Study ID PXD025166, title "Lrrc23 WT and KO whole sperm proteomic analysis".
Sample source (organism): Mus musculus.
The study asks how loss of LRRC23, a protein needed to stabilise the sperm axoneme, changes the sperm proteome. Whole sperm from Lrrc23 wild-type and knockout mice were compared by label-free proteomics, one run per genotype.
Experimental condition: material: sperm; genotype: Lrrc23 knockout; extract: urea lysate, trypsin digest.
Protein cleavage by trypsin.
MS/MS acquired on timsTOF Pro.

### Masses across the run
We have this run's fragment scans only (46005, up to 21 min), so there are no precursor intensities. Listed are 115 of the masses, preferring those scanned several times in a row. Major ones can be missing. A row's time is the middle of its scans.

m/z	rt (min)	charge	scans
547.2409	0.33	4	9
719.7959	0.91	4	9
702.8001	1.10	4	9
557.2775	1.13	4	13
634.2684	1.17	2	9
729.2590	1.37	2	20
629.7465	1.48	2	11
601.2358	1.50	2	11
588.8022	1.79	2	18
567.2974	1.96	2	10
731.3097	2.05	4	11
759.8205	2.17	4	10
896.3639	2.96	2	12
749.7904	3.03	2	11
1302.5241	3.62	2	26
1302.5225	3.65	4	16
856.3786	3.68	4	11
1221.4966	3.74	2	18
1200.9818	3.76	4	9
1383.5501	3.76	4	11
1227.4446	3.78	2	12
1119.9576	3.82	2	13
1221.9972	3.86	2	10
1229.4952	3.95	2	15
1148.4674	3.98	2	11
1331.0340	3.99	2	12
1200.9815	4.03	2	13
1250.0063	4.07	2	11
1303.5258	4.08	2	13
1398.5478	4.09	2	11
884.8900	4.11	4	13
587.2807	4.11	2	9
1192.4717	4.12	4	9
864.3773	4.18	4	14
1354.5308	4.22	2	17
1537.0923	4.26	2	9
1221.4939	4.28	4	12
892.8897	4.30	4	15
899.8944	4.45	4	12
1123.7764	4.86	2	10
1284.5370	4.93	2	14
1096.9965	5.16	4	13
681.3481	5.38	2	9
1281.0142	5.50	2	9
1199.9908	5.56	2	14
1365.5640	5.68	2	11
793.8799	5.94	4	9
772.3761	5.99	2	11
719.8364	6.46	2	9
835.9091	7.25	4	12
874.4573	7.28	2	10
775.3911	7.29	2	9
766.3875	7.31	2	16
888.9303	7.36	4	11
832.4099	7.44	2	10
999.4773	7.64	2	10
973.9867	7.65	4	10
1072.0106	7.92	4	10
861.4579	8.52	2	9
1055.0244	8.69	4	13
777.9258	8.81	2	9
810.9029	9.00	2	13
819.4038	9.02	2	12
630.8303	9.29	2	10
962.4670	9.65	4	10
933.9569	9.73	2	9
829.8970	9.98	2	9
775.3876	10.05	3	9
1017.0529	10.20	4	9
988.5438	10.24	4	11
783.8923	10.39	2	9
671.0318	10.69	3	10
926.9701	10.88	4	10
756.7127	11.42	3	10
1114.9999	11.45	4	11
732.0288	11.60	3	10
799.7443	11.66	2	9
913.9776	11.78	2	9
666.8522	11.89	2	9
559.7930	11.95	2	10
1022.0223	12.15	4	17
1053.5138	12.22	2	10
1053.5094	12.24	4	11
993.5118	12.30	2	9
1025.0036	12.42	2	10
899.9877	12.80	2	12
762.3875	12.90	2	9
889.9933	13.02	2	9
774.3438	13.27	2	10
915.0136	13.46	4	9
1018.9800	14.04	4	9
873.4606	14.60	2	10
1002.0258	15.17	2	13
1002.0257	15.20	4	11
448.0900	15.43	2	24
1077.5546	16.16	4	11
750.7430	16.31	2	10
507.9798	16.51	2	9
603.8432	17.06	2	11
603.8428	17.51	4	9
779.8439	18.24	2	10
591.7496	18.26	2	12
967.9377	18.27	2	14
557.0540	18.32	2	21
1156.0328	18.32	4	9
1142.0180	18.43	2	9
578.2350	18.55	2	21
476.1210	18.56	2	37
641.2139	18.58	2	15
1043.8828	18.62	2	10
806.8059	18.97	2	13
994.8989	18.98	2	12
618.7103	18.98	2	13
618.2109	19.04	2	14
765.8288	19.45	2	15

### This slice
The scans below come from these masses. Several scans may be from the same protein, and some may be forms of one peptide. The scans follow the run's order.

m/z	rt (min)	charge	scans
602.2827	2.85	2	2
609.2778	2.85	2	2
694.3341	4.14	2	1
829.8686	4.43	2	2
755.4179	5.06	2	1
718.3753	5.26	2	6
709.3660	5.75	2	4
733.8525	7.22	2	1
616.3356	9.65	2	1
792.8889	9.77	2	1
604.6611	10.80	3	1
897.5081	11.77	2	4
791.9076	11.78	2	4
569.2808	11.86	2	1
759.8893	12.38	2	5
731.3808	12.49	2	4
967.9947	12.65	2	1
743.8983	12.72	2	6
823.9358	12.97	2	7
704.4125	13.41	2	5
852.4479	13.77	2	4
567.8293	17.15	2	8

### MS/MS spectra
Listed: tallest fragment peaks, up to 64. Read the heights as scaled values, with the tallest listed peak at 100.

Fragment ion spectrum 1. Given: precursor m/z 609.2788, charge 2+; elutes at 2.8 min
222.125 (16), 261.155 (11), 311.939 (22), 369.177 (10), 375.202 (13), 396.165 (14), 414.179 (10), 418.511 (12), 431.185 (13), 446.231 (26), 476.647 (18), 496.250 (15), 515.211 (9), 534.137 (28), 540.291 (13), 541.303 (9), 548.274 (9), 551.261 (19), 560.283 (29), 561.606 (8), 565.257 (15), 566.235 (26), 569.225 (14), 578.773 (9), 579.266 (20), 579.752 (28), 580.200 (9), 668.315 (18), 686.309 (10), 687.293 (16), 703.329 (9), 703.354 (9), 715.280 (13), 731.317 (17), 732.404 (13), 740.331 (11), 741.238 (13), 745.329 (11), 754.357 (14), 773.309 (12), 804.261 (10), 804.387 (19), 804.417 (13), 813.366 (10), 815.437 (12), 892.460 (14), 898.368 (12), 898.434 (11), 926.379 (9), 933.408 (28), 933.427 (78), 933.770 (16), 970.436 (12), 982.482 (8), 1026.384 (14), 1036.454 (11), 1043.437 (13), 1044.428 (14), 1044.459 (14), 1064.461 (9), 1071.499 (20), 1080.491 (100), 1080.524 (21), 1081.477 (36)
What it could be:
- HFETQEAAER | near certain, 99%
Assignments: {"y3": 375.202, "y4": 446.231, "y6": 703.329, "y7": 804.387, "y8": 933.427, "y9": 1080.491, "b3": 414.179, "b9": 1043.437, "y6-NH3": 686.309, "b3-H2O": 396.165}

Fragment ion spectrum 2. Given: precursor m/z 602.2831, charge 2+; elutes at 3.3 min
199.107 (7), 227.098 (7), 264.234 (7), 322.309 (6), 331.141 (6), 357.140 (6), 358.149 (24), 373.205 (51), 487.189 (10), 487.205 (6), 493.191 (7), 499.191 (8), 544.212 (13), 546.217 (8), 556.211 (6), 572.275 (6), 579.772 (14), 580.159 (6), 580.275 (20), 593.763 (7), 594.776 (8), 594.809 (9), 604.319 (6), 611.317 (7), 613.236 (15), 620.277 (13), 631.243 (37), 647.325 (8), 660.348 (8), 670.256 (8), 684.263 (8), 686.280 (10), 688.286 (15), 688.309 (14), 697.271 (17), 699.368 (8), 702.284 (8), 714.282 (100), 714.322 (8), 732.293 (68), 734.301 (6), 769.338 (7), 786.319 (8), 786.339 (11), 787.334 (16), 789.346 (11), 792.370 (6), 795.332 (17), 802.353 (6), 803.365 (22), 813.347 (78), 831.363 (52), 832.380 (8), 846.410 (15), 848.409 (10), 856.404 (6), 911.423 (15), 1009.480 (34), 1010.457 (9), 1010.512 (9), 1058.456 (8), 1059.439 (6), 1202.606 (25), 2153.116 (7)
What it could be:
- HYENSTVPEK | toss-up, 45%
Assignments: {"y3": 373.205, "y6": 660.348, "b4": 544.212, "b5": 631.243, "b6": 732.293, "b7": 831.363, "b5-H2O": 613.236, "b6-H2O": 714.282, "b7-H2O": 813.347, "a7": 803.365, "precursor-NH3++": 593.763}

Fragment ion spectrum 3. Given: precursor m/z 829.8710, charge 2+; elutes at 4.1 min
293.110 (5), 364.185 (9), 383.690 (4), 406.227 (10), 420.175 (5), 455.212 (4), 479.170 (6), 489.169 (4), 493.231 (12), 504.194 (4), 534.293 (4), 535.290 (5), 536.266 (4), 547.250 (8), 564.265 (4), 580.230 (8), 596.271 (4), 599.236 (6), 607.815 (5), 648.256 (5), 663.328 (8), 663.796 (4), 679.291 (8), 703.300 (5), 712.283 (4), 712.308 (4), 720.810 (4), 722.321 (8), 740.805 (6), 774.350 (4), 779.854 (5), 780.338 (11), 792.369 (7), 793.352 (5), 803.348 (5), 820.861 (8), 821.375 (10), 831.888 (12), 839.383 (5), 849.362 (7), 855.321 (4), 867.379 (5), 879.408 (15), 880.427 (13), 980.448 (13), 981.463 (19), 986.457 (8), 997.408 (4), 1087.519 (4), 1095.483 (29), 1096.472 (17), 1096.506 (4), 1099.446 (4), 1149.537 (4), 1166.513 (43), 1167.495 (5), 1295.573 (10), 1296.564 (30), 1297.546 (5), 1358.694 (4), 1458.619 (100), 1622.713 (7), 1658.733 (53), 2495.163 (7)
What it could be:
- TVYEADTSEEQTTGK | near certain, 99%
Assignments: {"y4": 406.227, "y5": 534.293, "y6": 663.328, "y7": 792.369, "y8": 879.408, "y9": 980.448, "y10": 1095.483, "y11": 1166.513, "y12": 1295.573, "y13": 1458.619, "b3": 364.185, "b4": 493.231, "b5": 564.265, "b6": 679.291, "b7": 780.338, "b8": 867.379, "y7-H2O": 774.350, "y13-H2O++": 720.810, "b8-H2O": 849.362, "precursor-H2O++": 820.861, "precursor": 1658.733, "internal YE": 293.110}

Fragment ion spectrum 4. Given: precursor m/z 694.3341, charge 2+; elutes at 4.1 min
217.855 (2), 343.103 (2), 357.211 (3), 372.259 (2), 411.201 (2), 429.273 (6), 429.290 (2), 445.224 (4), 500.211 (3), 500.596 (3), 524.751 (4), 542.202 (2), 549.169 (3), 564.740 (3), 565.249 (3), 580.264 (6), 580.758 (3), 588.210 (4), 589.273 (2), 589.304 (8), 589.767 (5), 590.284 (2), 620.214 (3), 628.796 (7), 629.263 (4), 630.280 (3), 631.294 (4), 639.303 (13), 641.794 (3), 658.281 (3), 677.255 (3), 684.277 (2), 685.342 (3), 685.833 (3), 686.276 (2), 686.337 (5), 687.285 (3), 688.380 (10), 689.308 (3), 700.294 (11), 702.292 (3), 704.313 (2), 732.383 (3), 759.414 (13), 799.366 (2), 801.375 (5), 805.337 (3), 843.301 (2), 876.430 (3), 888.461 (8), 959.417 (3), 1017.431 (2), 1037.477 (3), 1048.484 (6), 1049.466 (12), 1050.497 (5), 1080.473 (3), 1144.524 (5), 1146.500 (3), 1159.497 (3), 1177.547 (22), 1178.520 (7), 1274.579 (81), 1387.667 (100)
What it could be:
- LPEC(cam)EAVC(cam)GKPK | near certain, 99%
Assignments: {"y3": 372.259, "y4": 429.290, "y5": 589.304, "y6": 688.380, "y7": 759.414, "y8": 888.461, "y9": 1048.484, "y9++": 524.751, "y10": 1177.547, "y10++": 589.273, "y11": 1274.579, "b4": 500.211, "b5": 629.263, "b6": 700.294, "b7": 799.366, "b10": 1144.524, "y10-H2O++": 580.264, "y10-NH3++": 580.758, "y11-H2O++": 628.796, "precursor-H2O++": 685.342, "precursor-NH3++": 685.833, "precursor": 1387.667, "internal VC(cam)GK": 445.224, "internal PEC(cam)EAV": 686.276, "precursor-NH3++ 13C": 686.337}

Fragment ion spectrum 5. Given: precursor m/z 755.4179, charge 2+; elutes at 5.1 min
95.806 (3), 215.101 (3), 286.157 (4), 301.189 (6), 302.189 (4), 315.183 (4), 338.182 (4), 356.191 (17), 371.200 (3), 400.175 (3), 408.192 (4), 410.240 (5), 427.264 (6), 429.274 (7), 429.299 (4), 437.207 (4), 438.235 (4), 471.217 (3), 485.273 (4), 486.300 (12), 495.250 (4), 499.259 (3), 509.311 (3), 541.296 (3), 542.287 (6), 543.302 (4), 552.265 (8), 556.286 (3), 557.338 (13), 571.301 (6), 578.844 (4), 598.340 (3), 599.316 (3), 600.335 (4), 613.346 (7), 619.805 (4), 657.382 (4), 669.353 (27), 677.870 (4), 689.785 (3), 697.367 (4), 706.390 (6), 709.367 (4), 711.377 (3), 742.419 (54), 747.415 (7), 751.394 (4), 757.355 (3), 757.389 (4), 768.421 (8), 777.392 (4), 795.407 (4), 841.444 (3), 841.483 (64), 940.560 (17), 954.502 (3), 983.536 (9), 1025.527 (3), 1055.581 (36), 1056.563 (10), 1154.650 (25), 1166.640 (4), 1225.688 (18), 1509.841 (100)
What it could be:
- VGQAVDVVGQAGKPK(cam) | long shot, 35%
- VGQAVDVVGQAGK(cam)PK | long shot, 25%
Localization is not certain.
Assignments, taking the likeliest candidate: {"y2": 301.189, "y3": 429.274, "y4": 486.300, "y5": 557.338, "y7": 742.419, "y8": 841.483, "y9": 940.560, "y10": 1055.581, "y11": 1154.650, "y12": 1225.688, "y12++": 613.346, "b4": 356.191, "b7": 669.353, "b8": 768.421, "y14-NH3++": 697.367, "b4-H2O": 338.182, "b5-NH3": 438.235, "b8-NH3": 751.394, "precursor": 1509.841, "internal VD": 215.101}

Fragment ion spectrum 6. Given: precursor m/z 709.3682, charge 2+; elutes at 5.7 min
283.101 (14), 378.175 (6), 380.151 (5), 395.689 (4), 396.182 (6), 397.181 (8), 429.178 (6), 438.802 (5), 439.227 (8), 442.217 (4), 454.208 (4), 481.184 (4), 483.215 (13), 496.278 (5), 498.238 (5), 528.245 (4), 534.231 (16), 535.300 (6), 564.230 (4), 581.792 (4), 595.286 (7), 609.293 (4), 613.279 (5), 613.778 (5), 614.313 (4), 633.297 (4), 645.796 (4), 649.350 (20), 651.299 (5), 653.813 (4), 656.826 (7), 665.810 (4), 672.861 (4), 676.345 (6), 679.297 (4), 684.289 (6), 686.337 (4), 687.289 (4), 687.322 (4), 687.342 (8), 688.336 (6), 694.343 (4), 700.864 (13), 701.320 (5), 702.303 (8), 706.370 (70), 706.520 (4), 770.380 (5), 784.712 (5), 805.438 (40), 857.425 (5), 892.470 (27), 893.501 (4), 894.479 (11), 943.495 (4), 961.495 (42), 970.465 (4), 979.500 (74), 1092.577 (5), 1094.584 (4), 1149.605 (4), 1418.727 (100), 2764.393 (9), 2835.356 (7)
What it could be:
- AT(-h2o)GGGLSSVGGGSSTIK | very likely, 85%
Assignments: {"y7": 649.350, "y8": 706.370, "y9": 805.438, "y10": 892.470, "y11": 979.500, "y12": 1092.577, "y13": 1149.605, "b6": 439.227, "y11-H2O": 961.495, "b8-H2O": 595.286, "b9-H2O": 694.343}

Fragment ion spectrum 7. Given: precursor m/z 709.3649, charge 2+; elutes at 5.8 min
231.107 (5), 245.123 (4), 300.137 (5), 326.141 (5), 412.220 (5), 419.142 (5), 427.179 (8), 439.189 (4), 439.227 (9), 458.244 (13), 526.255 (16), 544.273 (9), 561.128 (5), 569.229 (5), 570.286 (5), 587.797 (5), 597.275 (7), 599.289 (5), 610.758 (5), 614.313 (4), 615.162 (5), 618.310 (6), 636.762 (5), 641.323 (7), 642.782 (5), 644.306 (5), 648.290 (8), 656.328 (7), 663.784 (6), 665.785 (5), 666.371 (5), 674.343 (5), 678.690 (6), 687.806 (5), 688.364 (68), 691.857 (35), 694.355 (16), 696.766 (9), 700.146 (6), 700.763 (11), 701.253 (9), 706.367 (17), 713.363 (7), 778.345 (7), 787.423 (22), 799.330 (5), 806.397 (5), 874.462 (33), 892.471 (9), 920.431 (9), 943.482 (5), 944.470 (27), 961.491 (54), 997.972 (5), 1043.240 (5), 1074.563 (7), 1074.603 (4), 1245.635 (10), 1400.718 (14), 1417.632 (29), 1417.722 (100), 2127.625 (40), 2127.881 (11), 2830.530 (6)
What it could be:
- ATGGGLSSVGGGSST(-h2o)IK | long shot, 15%
- ATGGGLSSVGGGS(-h2o)STIK | long shot, 10%
- ATGGGLSSVGGGSS(-h2o)TIK | long shot, 10%
Localization is not certain.
Assignments, taking the likeliest candidate: {"y8": 688.364, "y9": 787.423, "y10": 874.462, "y11": 961.491, "y12": 1074.563, "y15": 1245.635, "b7": 544.273, "y7-NH3": 614.313, "y11-H2O": 943.482, "y11-NH3": 944.470, "b5-H2O": 326.141, "b6-H2O": 439.227, "b7-H2O": 526.255, "precursor": 1417.722}

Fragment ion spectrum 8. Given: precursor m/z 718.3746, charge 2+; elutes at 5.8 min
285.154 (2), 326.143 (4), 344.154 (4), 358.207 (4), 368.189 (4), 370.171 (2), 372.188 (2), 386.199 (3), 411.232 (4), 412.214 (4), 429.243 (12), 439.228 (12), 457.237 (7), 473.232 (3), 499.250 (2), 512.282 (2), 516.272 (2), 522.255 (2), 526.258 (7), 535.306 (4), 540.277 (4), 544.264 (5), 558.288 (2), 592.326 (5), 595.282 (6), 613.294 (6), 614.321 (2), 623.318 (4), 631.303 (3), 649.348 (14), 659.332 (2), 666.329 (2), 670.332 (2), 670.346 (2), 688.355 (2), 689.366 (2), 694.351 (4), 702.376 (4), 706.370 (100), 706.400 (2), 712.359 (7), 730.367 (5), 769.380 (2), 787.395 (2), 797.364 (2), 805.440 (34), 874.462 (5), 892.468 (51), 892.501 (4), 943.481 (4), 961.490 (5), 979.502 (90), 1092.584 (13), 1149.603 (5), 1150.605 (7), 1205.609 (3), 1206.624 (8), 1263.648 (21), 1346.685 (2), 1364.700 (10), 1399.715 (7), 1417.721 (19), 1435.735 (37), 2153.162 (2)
Relative to scan 6, this peptide measures about 18.01 Da heavier. Recurring here: that scan's y7, y8, y9, y10, y11, y12 and y13. Shifted by that mass: scan 6's b6 to 457.237.
What it could be:
- ATGGGLSSVGGGSSTIK | near certain, 99%
Assignments: {"y5": 535.306, "y6": 592.326, "y7": 649.348, "y8": 706.370, "y9": 805.440, "y10": 892.468, "y11": 979.502, "y12": 1092.584, "y13": 1149.603, "y14": 1206.624, "y15": 1263.648, "y16": 1364.700, "b5": 344.154, "b6": 457.237, "b7": 544.264, "b8": 631.303, "b9": 730.367, "b10": 787.395, "y8-H2O": 688.355, "y10-H2O": 874.462, "y11-H2O": 961.490, "y15-H2O++": 623.318, "y16-H2O": 1346.685, "b5-H2O": 326.143, "b6-H2O": 439.228, "b7-H2O": 526.258, "b8-H2O": 613.294, "b9-H2O": 712.359, "b10-H2O": 769.380, "a6": 429.243, "a7": 516.272, "a9": 702.376, "precursor": 1435.735, "internal GGGL": 285.154, "y13 13C": 1150.605}

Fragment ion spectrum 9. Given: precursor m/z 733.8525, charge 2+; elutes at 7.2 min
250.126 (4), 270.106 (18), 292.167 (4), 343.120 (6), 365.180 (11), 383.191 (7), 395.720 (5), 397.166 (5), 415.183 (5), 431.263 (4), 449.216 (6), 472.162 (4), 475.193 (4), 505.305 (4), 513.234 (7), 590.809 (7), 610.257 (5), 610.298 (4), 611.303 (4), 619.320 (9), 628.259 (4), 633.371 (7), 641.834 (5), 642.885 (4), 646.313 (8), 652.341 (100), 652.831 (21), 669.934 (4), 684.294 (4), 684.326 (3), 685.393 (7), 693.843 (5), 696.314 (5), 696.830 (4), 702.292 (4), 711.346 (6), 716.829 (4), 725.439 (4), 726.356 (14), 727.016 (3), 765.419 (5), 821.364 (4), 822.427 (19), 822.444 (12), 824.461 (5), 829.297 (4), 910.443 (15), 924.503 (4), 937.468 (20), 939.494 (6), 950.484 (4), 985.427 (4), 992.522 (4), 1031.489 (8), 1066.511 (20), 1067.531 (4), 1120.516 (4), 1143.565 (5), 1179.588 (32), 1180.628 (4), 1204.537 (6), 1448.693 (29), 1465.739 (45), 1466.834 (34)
What it could be:
- (cam)-ETLEDGLPVHDGK | likely, 65%
- E(cam)TLEDGLPVHDGK | long shot, 5%
Localization is not certain.
Assignments, taking the likeliest candidate: {"y6": 652.341, "y7": 765.419, "y8": 822.444, "y9": 937.468, "y10": 1066.511, "y11": 1179.588, "b6": 702.292, "b2-H2O": 270.106, "b3-H2O": 383.191, "internal LEDG": 415.183, "internal PVHD": 449.216}

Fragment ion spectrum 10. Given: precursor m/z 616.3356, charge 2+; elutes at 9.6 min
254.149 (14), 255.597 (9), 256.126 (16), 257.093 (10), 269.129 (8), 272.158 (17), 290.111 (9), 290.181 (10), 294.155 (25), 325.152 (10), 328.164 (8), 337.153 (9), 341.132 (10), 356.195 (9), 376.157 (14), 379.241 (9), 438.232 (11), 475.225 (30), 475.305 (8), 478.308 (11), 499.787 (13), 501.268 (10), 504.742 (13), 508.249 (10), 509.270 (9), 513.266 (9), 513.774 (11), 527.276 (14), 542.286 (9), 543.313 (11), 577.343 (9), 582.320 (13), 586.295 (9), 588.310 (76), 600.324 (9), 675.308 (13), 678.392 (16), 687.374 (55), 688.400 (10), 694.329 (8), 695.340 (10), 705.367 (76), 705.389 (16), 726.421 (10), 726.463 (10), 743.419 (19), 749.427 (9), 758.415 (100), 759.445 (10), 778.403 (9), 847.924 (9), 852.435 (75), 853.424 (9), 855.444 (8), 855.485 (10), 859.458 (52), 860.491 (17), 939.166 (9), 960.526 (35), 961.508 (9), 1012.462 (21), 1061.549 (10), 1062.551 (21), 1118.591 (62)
What it could be:
- LGTTTAVIVGHY | near certain, 99%
Assignments: {"y3": 376.157, "y4": 475.225, "y5": 588.310, "y6": 687.374, "y7": 758.415, "y8": 859.458, "y10": 1061.549, "b3": 272.158, "b3-H2O": 254.149, "b6-H2O": 527.276, "internal VGH": 294.155}

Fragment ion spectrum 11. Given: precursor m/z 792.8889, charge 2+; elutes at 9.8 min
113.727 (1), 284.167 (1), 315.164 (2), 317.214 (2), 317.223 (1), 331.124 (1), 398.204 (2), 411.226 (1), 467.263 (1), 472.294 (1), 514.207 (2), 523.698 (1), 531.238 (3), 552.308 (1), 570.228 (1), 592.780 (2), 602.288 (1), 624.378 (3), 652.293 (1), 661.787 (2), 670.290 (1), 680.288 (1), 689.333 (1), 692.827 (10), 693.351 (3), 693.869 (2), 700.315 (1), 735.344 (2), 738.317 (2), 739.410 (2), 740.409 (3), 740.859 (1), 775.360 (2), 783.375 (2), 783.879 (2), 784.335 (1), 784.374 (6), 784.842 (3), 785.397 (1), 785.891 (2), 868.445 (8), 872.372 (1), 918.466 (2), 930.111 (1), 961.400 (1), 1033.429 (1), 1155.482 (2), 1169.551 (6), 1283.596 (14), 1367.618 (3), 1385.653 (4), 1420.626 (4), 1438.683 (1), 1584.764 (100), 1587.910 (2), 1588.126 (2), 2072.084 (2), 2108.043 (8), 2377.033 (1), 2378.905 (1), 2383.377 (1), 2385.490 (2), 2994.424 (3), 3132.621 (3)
What it could be:
- SLTNDWEDH(cam)LAVK | very likely, 90%
Assignments: {"y3": 317.214, "y5": 624.378, "y6": 739.410, "y7": 868.445, "y9": 1169.551, "y10": 1283.596, "y11++": 692.827, "b5": 531.238, "b8": 961.400, "b9": 1155.482, "b11++": 670.290, "b12": 1438.683, "y11-NH3": 1367.618, "y12-NH3++": 740.859, "b4-H2O": 398.204, "b5-NH3": 514.207, "b11-NH3++": 661.787, "b12-H2O": 1420.626, "precursor-H2O++": 783.879, "precursor-NH3++": 784.374, "precursor": 1584.764, "internal TND": 331.124}

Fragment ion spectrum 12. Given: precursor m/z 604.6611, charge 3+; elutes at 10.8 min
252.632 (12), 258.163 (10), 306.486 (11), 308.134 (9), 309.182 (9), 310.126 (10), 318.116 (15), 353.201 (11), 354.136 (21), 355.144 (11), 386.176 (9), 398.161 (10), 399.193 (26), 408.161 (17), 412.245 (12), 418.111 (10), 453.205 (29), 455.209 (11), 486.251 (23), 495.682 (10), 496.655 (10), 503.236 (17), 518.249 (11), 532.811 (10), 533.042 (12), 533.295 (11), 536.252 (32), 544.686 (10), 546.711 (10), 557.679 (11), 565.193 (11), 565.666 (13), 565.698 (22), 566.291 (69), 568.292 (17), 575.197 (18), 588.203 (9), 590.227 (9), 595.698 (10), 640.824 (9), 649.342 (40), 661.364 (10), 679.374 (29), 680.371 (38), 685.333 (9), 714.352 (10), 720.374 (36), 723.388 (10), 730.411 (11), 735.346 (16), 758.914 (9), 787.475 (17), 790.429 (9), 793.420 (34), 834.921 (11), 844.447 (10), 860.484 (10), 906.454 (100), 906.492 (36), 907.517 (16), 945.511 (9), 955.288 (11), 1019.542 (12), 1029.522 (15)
What it could be:
- DTHVIINLWALHHDK | very likely, 90%
Assignments: {"y3": 399.193, "y4": 536.252, "y5": 649.342, "y6": 720.374, "y7": 906.454, "y8": 1019.542, "y11++": 680.371, "b3": 354.136, "b4": 453.205, "b5": 566.291, "b6": 679.374, "b7": 793.420, "b8": 906.492, "y4-H2O": 518.249, "b6-H2O": 661.364, "internal LHHD": 503.236}

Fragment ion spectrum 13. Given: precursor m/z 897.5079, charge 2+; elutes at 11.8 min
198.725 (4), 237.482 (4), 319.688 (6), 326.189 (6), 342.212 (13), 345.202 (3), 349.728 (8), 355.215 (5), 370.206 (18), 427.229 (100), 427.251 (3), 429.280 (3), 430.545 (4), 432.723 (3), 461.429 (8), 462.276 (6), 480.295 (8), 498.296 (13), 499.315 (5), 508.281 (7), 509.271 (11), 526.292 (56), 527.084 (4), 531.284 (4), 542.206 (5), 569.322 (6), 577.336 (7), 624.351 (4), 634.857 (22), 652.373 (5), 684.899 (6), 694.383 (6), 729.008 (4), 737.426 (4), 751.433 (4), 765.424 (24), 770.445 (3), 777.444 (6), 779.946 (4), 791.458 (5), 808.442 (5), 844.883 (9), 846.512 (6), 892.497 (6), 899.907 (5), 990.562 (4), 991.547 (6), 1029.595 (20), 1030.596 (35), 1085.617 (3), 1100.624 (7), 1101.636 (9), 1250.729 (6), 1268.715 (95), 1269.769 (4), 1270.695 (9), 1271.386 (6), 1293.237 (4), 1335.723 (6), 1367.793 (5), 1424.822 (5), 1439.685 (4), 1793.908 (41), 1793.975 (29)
What it could be:
- (cam)-VGGVGVPAAPSITAVTVNK | toss-up, 40%
Assignments: {"y10": 1029.595, "y11": 1100.624, "y13": 1268.715, "y13++": 634.857, "y14": 1367.793, "y15": 1424.822, "b4": 370.206, "b5": 427.229, "b6": 526.292, "b8": 694.383, "b9": 765.424, "y3-H2O": 342.212, "y12-H2O++": 577.336, "y13-H2O": 1250.729, "b6-H2O": 508.281, "a9": 737.426, "internal PSITAV": 569.322}

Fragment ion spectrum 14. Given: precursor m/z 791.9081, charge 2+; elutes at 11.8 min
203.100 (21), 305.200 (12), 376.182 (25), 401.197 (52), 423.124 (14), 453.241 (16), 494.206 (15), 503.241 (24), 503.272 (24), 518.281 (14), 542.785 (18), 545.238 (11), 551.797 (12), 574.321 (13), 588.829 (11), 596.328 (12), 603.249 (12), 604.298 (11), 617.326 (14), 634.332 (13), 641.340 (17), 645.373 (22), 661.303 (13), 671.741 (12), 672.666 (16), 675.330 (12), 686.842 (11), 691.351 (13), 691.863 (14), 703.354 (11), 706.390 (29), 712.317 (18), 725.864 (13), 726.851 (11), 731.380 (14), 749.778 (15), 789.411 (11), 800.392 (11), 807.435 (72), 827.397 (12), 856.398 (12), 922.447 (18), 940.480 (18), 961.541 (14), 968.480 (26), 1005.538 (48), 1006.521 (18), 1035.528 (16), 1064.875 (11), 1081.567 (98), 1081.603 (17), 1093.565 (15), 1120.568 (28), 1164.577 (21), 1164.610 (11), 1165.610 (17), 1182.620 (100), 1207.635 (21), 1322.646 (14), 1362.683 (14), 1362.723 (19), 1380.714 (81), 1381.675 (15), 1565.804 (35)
What it could be:
- FLDPTGSHLITPTPS | likely, 75%
Assignments: {"y2": 203.100, "y4": 401.197, "y12": 1207.635, "y13": 1322.646, "b3": 376.182, "b9": 968.480, "b10": 1081.567, "b11": 1182.620, "b13": 1380.714, "b11-H2O": 1164.610, "b13-H2O": 1362.723, "a9": 940.480}

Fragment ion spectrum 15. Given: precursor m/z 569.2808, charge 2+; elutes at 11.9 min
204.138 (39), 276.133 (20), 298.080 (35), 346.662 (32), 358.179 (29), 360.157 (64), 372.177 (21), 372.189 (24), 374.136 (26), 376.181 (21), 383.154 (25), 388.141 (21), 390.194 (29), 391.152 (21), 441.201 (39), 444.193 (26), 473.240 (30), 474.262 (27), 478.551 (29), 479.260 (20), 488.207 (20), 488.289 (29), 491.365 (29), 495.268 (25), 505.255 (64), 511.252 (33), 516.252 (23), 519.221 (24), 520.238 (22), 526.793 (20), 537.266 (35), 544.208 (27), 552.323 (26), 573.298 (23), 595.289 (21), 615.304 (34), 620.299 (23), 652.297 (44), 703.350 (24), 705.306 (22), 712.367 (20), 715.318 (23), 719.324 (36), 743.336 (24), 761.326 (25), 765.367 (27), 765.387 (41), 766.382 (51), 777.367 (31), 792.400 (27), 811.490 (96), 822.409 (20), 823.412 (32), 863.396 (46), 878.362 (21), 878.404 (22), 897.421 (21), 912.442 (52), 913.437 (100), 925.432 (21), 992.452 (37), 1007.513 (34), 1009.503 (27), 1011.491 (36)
What it could be:
- (cam)-APFDLFENK | very likely, 85%
Assignments: {"y3": 390.194, "y4": 537.266, "y6": 765.387, "y7": 912.442, "y8": 1009.503, "y8++": 505.255, "b4": 488.207, "y3-H2O": 372.189, "y4-NH3": 520.238}

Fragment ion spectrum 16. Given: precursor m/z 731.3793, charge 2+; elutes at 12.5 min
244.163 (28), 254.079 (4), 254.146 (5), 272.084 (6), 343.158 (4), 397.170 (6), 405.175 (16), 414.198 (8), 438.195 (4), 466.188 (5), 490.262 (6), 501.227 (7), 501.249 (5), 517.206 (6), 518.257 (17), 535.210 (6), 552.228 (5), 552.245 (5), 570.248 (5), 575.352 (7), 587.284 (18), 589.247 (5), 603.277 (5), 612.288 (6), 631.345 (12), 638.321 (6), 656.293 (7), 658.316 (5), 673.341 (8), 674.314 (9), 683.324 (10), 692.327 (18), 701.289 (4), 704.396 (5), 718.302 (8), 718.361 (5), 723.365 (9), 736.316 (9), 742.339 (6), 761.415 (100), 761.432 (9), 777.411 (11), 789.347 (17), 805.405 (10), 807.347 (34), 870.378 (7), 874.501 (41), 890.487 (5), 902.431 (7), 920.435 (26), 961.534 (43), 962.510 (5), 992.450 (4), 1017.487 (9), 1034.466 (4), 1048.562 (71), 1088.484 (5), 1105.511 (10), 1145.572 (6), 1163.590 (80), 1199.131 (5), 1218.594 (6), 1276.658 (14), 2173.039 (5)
What it could be:
- ANIDSSIGEFAIPK | near certain, 99%
Assignments: {"y2": 244.163, "y5": 575.352, "y6": 704.396, "y7": 761.415, "y8": 874.501, "y9": 961.534, "y10": 1048.562, "y11": 1163.590, "y12": 1276.658, "b4": 414.198, "b5": 501.227, "b10": 1034.466, "b11": 1105.511, "b12": 1218.594, "y11-H2O": 1145.572, "b4-NH3": 397.170, "b6-H2O": 570.248, "b7-H2O": 683.324, "b9-NH3": 870.378, "b11-NH3": 1088.484, "internal NID": 343.158, "internal GEFA": 405.175}

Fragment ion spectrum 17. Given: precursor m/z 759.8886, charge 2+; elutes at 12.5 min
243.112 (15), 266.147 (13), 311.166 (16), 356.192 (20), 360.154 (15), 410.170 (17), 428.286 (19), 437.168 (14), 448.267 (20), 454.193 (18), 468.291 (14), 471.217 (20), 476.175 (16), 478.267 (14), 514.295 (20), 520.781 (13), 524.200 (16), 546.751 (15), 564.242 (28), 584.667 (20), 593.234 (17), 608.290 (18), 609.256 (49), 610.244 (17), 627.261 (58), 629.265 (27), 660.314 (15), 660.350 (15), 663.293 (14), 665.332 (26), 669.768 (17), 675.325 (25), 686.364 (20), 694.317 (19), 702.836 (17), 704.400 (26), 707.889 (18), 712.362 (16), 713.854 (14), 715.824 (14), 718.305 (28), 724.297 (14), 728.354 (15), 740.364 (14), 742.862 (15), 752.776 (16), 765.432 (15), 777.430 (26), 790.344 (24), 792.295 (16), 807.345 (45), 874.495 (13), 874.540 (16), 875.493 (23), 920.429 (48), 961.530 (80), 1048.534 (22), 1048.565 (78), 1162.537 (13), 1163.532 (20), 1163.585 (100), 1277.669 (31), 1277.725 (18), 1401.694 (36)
Against scan 16, this peptide measures about 57.02 Da heavier. Shared peaks include scan 16's y6, y8, y9, y10 and y11. Moved by the same mass: scan 16's b4 to 471.217, b11 to 1162.537.
What it could be:
- (cam)-ANIDSSIGEFAIPK | likely, 70%
Assignments: {"y4": 428.286, "y6": 704.400, "y8": 874.495, "y9": 961.530, "y10": 1048.565, "y11": 1163.585, "b2": 243.112, "b3": 356.192, "b4": 471.217, "b11": 1162.537, "b4-NH3": 454.193, "b6-H2O": 627.261, "b7-H2O": 740.364}

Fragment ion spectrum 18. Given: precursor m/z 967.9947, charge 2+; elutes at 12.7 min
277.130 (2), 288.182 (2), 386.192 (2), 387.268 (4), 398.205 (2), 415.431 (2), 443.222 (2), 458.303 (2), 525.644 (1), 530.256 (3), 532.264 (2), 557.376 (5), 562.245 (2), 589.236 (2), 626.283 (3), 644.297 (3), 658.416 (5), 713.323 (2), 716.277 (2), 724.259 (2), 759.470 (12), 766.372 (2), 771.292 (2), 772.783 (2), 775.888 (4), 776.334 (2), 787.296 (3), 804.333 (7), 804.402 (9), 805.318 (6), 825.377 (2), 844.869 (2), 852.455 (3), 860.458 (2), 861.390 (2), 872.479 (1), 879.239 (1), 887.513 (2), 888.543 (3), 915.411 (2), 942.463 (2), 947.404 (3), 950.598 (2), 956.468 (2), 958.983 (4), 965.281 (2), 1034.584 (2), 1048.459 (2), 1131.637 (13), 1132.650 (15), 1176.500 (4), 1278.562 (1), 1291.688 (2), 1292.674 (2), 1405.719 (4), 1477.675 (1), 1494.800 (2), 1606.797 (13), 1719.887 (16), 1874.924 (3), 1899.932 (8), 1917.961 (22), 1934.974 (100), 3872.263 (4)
What it could be:
- (cam)-GTLGGSNC(cam)PFQTTVAVLR | likely, 70%
Assignments: {"y3": 387.268, "y4": 458.303, "y5": 557.376, "y6": 658.416, "y7": 759.470, "y8": 887.513, "y9": 1034.584, "y10": 1131.637, "y11": 1291.688, "y12": 1405.719, "y15": 1606.797, "y16": 1719.887, "y16++": 860.458, "b5": 443.222, "b6": 530.256, "b7": 644.297, "b8": 804.333, "b10": 1048.459, "b11": 1176.500, "b14": 1477.675, "b7-H2O": 626.283, "b8-NH3": 787.296, "a8": 776.334, "precursor-H2O++": 958.983, "precursor": 1934.974, "y10 13C": 1132.650}

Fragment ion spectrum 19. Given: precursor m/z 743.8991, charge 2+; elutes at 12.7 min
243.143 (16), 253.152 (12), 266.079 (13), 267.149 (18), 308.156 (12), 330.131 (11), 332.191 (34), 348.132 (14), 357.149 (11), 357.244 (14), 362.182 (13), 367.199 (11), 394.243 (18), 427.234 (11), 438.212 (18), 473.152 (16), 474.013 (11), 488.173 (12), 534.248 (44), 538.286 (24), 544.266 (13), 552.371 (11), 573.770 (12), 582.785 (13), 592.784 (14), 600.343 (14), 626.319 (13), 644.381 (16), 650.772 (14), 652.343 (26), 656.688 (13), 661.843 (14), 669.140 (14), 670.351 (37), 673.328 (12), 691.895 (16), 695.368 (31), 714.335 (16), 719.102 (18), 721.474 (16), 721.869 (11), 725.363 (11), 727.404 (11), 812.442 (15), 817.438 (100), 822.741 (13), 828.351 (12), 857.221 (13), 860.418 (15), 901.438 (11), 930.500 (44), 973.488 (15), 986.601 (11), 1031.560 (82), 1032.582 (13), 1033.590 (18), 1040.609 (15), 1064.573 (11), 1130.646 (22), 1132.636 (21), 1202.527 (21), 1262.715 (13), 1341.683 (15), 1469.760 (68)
What it could be:
- PQMVTLGLLSDQGK | likely, 80%
Assignments: {"y3": 332.191, "y5": 534.248, "y8": 817.438, "y9": 930.500, "y10": 1031.560, "y11": 1130.646, "y13++": 695.368, "b6": 670.351, "b4-H2O": 438.212, "b6-H2O": 652.343}

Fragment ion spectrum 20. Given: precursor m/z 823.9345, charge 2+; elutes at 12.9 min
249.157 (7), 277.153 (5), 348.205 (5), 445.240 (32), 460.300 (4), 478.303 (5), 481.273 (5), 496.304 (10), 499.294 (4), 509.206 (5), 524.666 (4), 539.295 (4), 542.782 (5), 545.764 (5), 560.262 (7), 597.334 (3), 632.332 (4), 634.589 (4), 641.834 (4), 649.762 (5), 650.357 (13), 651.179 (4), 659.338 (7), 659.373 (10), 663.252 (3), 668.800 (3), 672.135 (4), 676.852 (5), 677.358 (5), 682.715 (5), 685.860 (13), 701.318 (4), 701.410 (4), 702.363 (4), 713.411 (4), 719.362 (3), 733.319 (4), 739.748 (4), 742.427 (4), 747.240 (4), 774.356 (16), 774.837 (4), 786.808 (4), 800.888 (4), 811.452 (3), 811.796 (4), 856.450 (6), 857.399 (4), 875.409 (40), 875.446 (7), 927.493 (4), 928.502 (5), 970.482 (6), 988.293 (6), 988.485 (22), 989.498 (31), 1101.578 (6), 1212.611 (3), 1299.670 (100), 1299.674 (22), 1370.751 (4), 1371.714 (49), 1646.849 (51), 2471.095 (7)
What it could be:
- YLAPTILTDVDPNSK | near certain, 99%
Assignments: {"y5": 560.262, "y6": 659.338, "y7": 774.356, "y8": 875.409, "y9": 988.485, "y10": 1101.578, "y12": 1299.670, "y13++": 685.860, "b2": 277.153, "b4": 445.240, "b6": 659.373, "b12": 1299.674, "y8-H2O": 857.399, "y9-H2O": 970.482, "y10-NH3++": 542.782, "y12-NH3++": 641.834, "y13-H2O++": 676.852, "y13-NH3++": 677.358, "a2": 249.157, "precursor": 1646.849}

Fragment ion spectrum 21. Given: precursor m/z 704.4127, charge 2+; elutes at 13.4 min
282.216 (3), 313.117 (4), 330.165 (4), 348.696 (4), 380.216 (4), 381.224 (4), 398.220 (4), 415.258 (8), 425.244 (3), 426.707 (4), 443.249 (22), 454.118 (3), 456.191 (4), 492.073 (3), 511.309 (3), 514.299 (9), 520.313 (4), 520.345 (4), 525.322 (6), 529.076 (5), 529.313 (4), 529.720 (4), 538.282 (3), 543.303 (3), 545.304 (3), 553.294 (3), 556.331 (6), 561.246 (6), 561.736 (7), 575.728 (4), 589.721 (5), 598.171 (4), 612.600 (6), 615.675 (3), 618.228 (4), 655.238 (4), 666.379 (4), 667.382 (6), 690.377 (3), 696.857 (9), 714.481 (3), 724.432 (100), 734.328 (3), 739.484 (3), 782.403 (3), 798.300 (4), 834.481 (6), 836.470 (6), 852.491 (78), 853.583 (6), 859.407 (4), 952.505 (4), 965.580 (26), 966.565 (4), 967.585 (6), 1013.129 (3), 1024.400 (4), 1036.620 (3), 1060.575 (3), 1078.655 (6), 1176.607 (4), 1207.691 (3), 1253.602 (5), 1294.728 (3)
What it could be:
- LISELLPQIPER | very likely, 90%
Assignments: {"y4": 514.299, "y7": 852.491, "y8": 965.580, "y11": 1294.728, "b4": 443.249, "b5": 556.331, "y7-H2O": 834.481, "b4-H2O": 425.244, "internal ISE": 330.165}

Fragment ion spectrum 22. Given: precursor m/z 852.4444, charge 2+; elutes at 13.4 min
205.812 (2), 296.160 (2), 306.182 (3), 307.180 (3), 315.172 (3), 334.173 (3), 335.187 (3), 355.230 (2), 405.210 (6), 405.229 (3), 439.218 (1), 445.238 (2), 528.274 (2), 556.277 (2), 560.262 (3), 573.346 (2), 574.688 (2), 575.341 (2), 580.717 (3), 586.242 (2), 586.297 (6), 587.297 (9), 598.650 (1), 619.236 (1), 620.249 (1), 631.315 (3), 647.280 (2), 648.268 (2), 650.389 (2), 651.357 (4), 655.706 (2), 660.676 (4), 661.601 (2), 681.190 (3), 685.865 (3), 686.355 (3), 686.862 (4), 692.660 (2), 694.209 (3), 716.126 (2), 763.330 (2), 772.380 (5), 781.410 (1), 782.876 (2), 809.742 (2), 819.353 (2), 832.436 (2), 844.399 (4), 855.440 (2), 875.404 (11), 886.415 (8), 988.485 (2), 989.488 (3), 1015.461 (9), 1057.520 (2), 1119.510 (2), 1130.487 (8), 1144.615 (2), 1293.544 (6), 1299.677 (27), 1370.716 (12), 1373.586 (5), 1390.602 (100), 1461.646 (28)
What it could be:
- (cam)-YLAPTILTDVDPNSK | toss-up, 40%
Assignments: {"y4": 445.238, "y5": 560.262, "y8": 875.404, "y9": 988.485, "y12": 1299.677, "y13": 1370.716, "b2": 334.173, "b3": 405.210, "b10": 1144.615, "a2": 306.182}

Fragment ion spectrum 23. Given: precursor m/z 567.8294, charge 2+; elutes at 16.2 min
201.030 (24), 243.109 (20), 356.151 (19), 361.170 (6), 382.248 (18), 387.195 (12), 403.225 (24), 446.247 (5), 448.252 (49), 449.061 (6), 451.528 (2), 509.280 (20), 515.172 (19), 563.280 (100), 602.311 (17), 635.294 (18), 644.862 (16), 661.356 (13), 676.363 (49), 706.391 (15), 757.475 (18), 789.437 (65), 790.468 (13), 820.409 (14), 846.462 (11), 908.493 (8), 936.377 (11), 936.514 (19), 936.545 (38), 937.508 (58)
What it could be:
- VVFLIDPFK(cam) | toss-up, 45%
- VVFLID(cam)PFK | long shot, 5%
Localization is not certain.
Assignments, taking the likeliest candidate: {"y3": 448.252, "y4": 563.280, "y5": 676.363, "y7": 936.514}

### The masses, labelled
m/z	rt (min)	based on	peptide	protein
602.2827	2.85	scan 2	HYENSTVPEK (only a guess)	Hp, if the peptide is right
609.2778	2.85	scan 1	HFETQEAAER	Pabpc1
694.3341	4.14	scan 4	LPEC(cam)EAVC(cam)GKPK	Hp
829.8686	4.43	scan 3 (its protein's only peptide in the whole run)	TVYEADTSEEQTTGK	Atp1a4 (rests on one peptide)
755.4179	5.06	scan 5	VGQAVDVVGQAGKPK(cam) (only a guess)	Psmd2, if the peptide is right
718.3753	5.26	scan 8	ATGGGLSSVGGGSSTIK	KRT6B of Homo sapiens (or a close relative), a contaminant
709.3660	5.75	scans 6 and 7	AT(-h2o)GGGLSSVGGGSSTIK	KRT6B of Homo sapiens (or a close relative), a contaminant
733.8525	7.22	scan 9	(cam)-ETLEDGLPVHDGK (uncertain)	Hmox2, if the peptide is right
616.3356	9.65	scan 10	LGTTTAVIVGHY	Cyp17a1
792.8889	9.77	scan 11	SLTNDWEDH(cam)LAVK	Hsp90ab1
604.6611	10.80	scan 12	DTHVIINLWALHHDK	Cyp17a1
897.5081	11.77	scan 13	(cam)-VGGVGVPAAPSITAVTVNK (only a guess)	-
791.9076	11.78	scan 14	FLDPTGSHLITPTPS (uncertain)	Cyp17a1, if the peptide is right
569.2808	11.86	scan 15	(cam)-APFDLFENK	Hsp90ab1
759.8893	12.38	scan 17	(cam)-ANIDSSIGEFAIPK (uncertain)	Cyp17a1, if the peptide is right
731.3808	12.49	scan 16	ANIDSSIGEFAIPK	Cyp17a1
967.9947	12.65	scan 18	(cam)-GTLGGSNC(cam)PFQTTVAVLR (uncertain)	Hmox2, if the peptide is right
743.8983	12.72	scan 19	PQMVTLGLLSDQGK (uncertain)	Cyp17a1, if the peptide is right
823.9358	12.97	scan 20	YLAPTILTDVDPNSK	Aldh3a2
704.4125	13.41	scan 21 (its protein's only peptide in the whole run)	LISELLPQIPER	Sorbs2 (rests on one peptide)
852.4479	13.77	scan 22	(cam)-YLAPTILTDVDPNSK (only a guess)	Aldh3a2, if the peptide is right
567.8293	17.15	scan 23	VVFLIDPFK(cam) (only a guess)	Cyp17a1, if the peptide is right

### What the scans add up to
- Scans 10, 12 and 16: 3 peptides of Steroid 17-alpha-hydroxylase/17,20 lyase (Cyp17a1, P27786). These scans cover residues 68-79 and 374-402 of its 507 residues. Scans 14, 17, 19 and 23 may belong here too.
- Scans 11 and 15: 2 peptides of Heat shock protein HSP 90-beta (Hsp90ab1, P11499). These scans cover residues 307-319 and 339-347 of its 724 residues.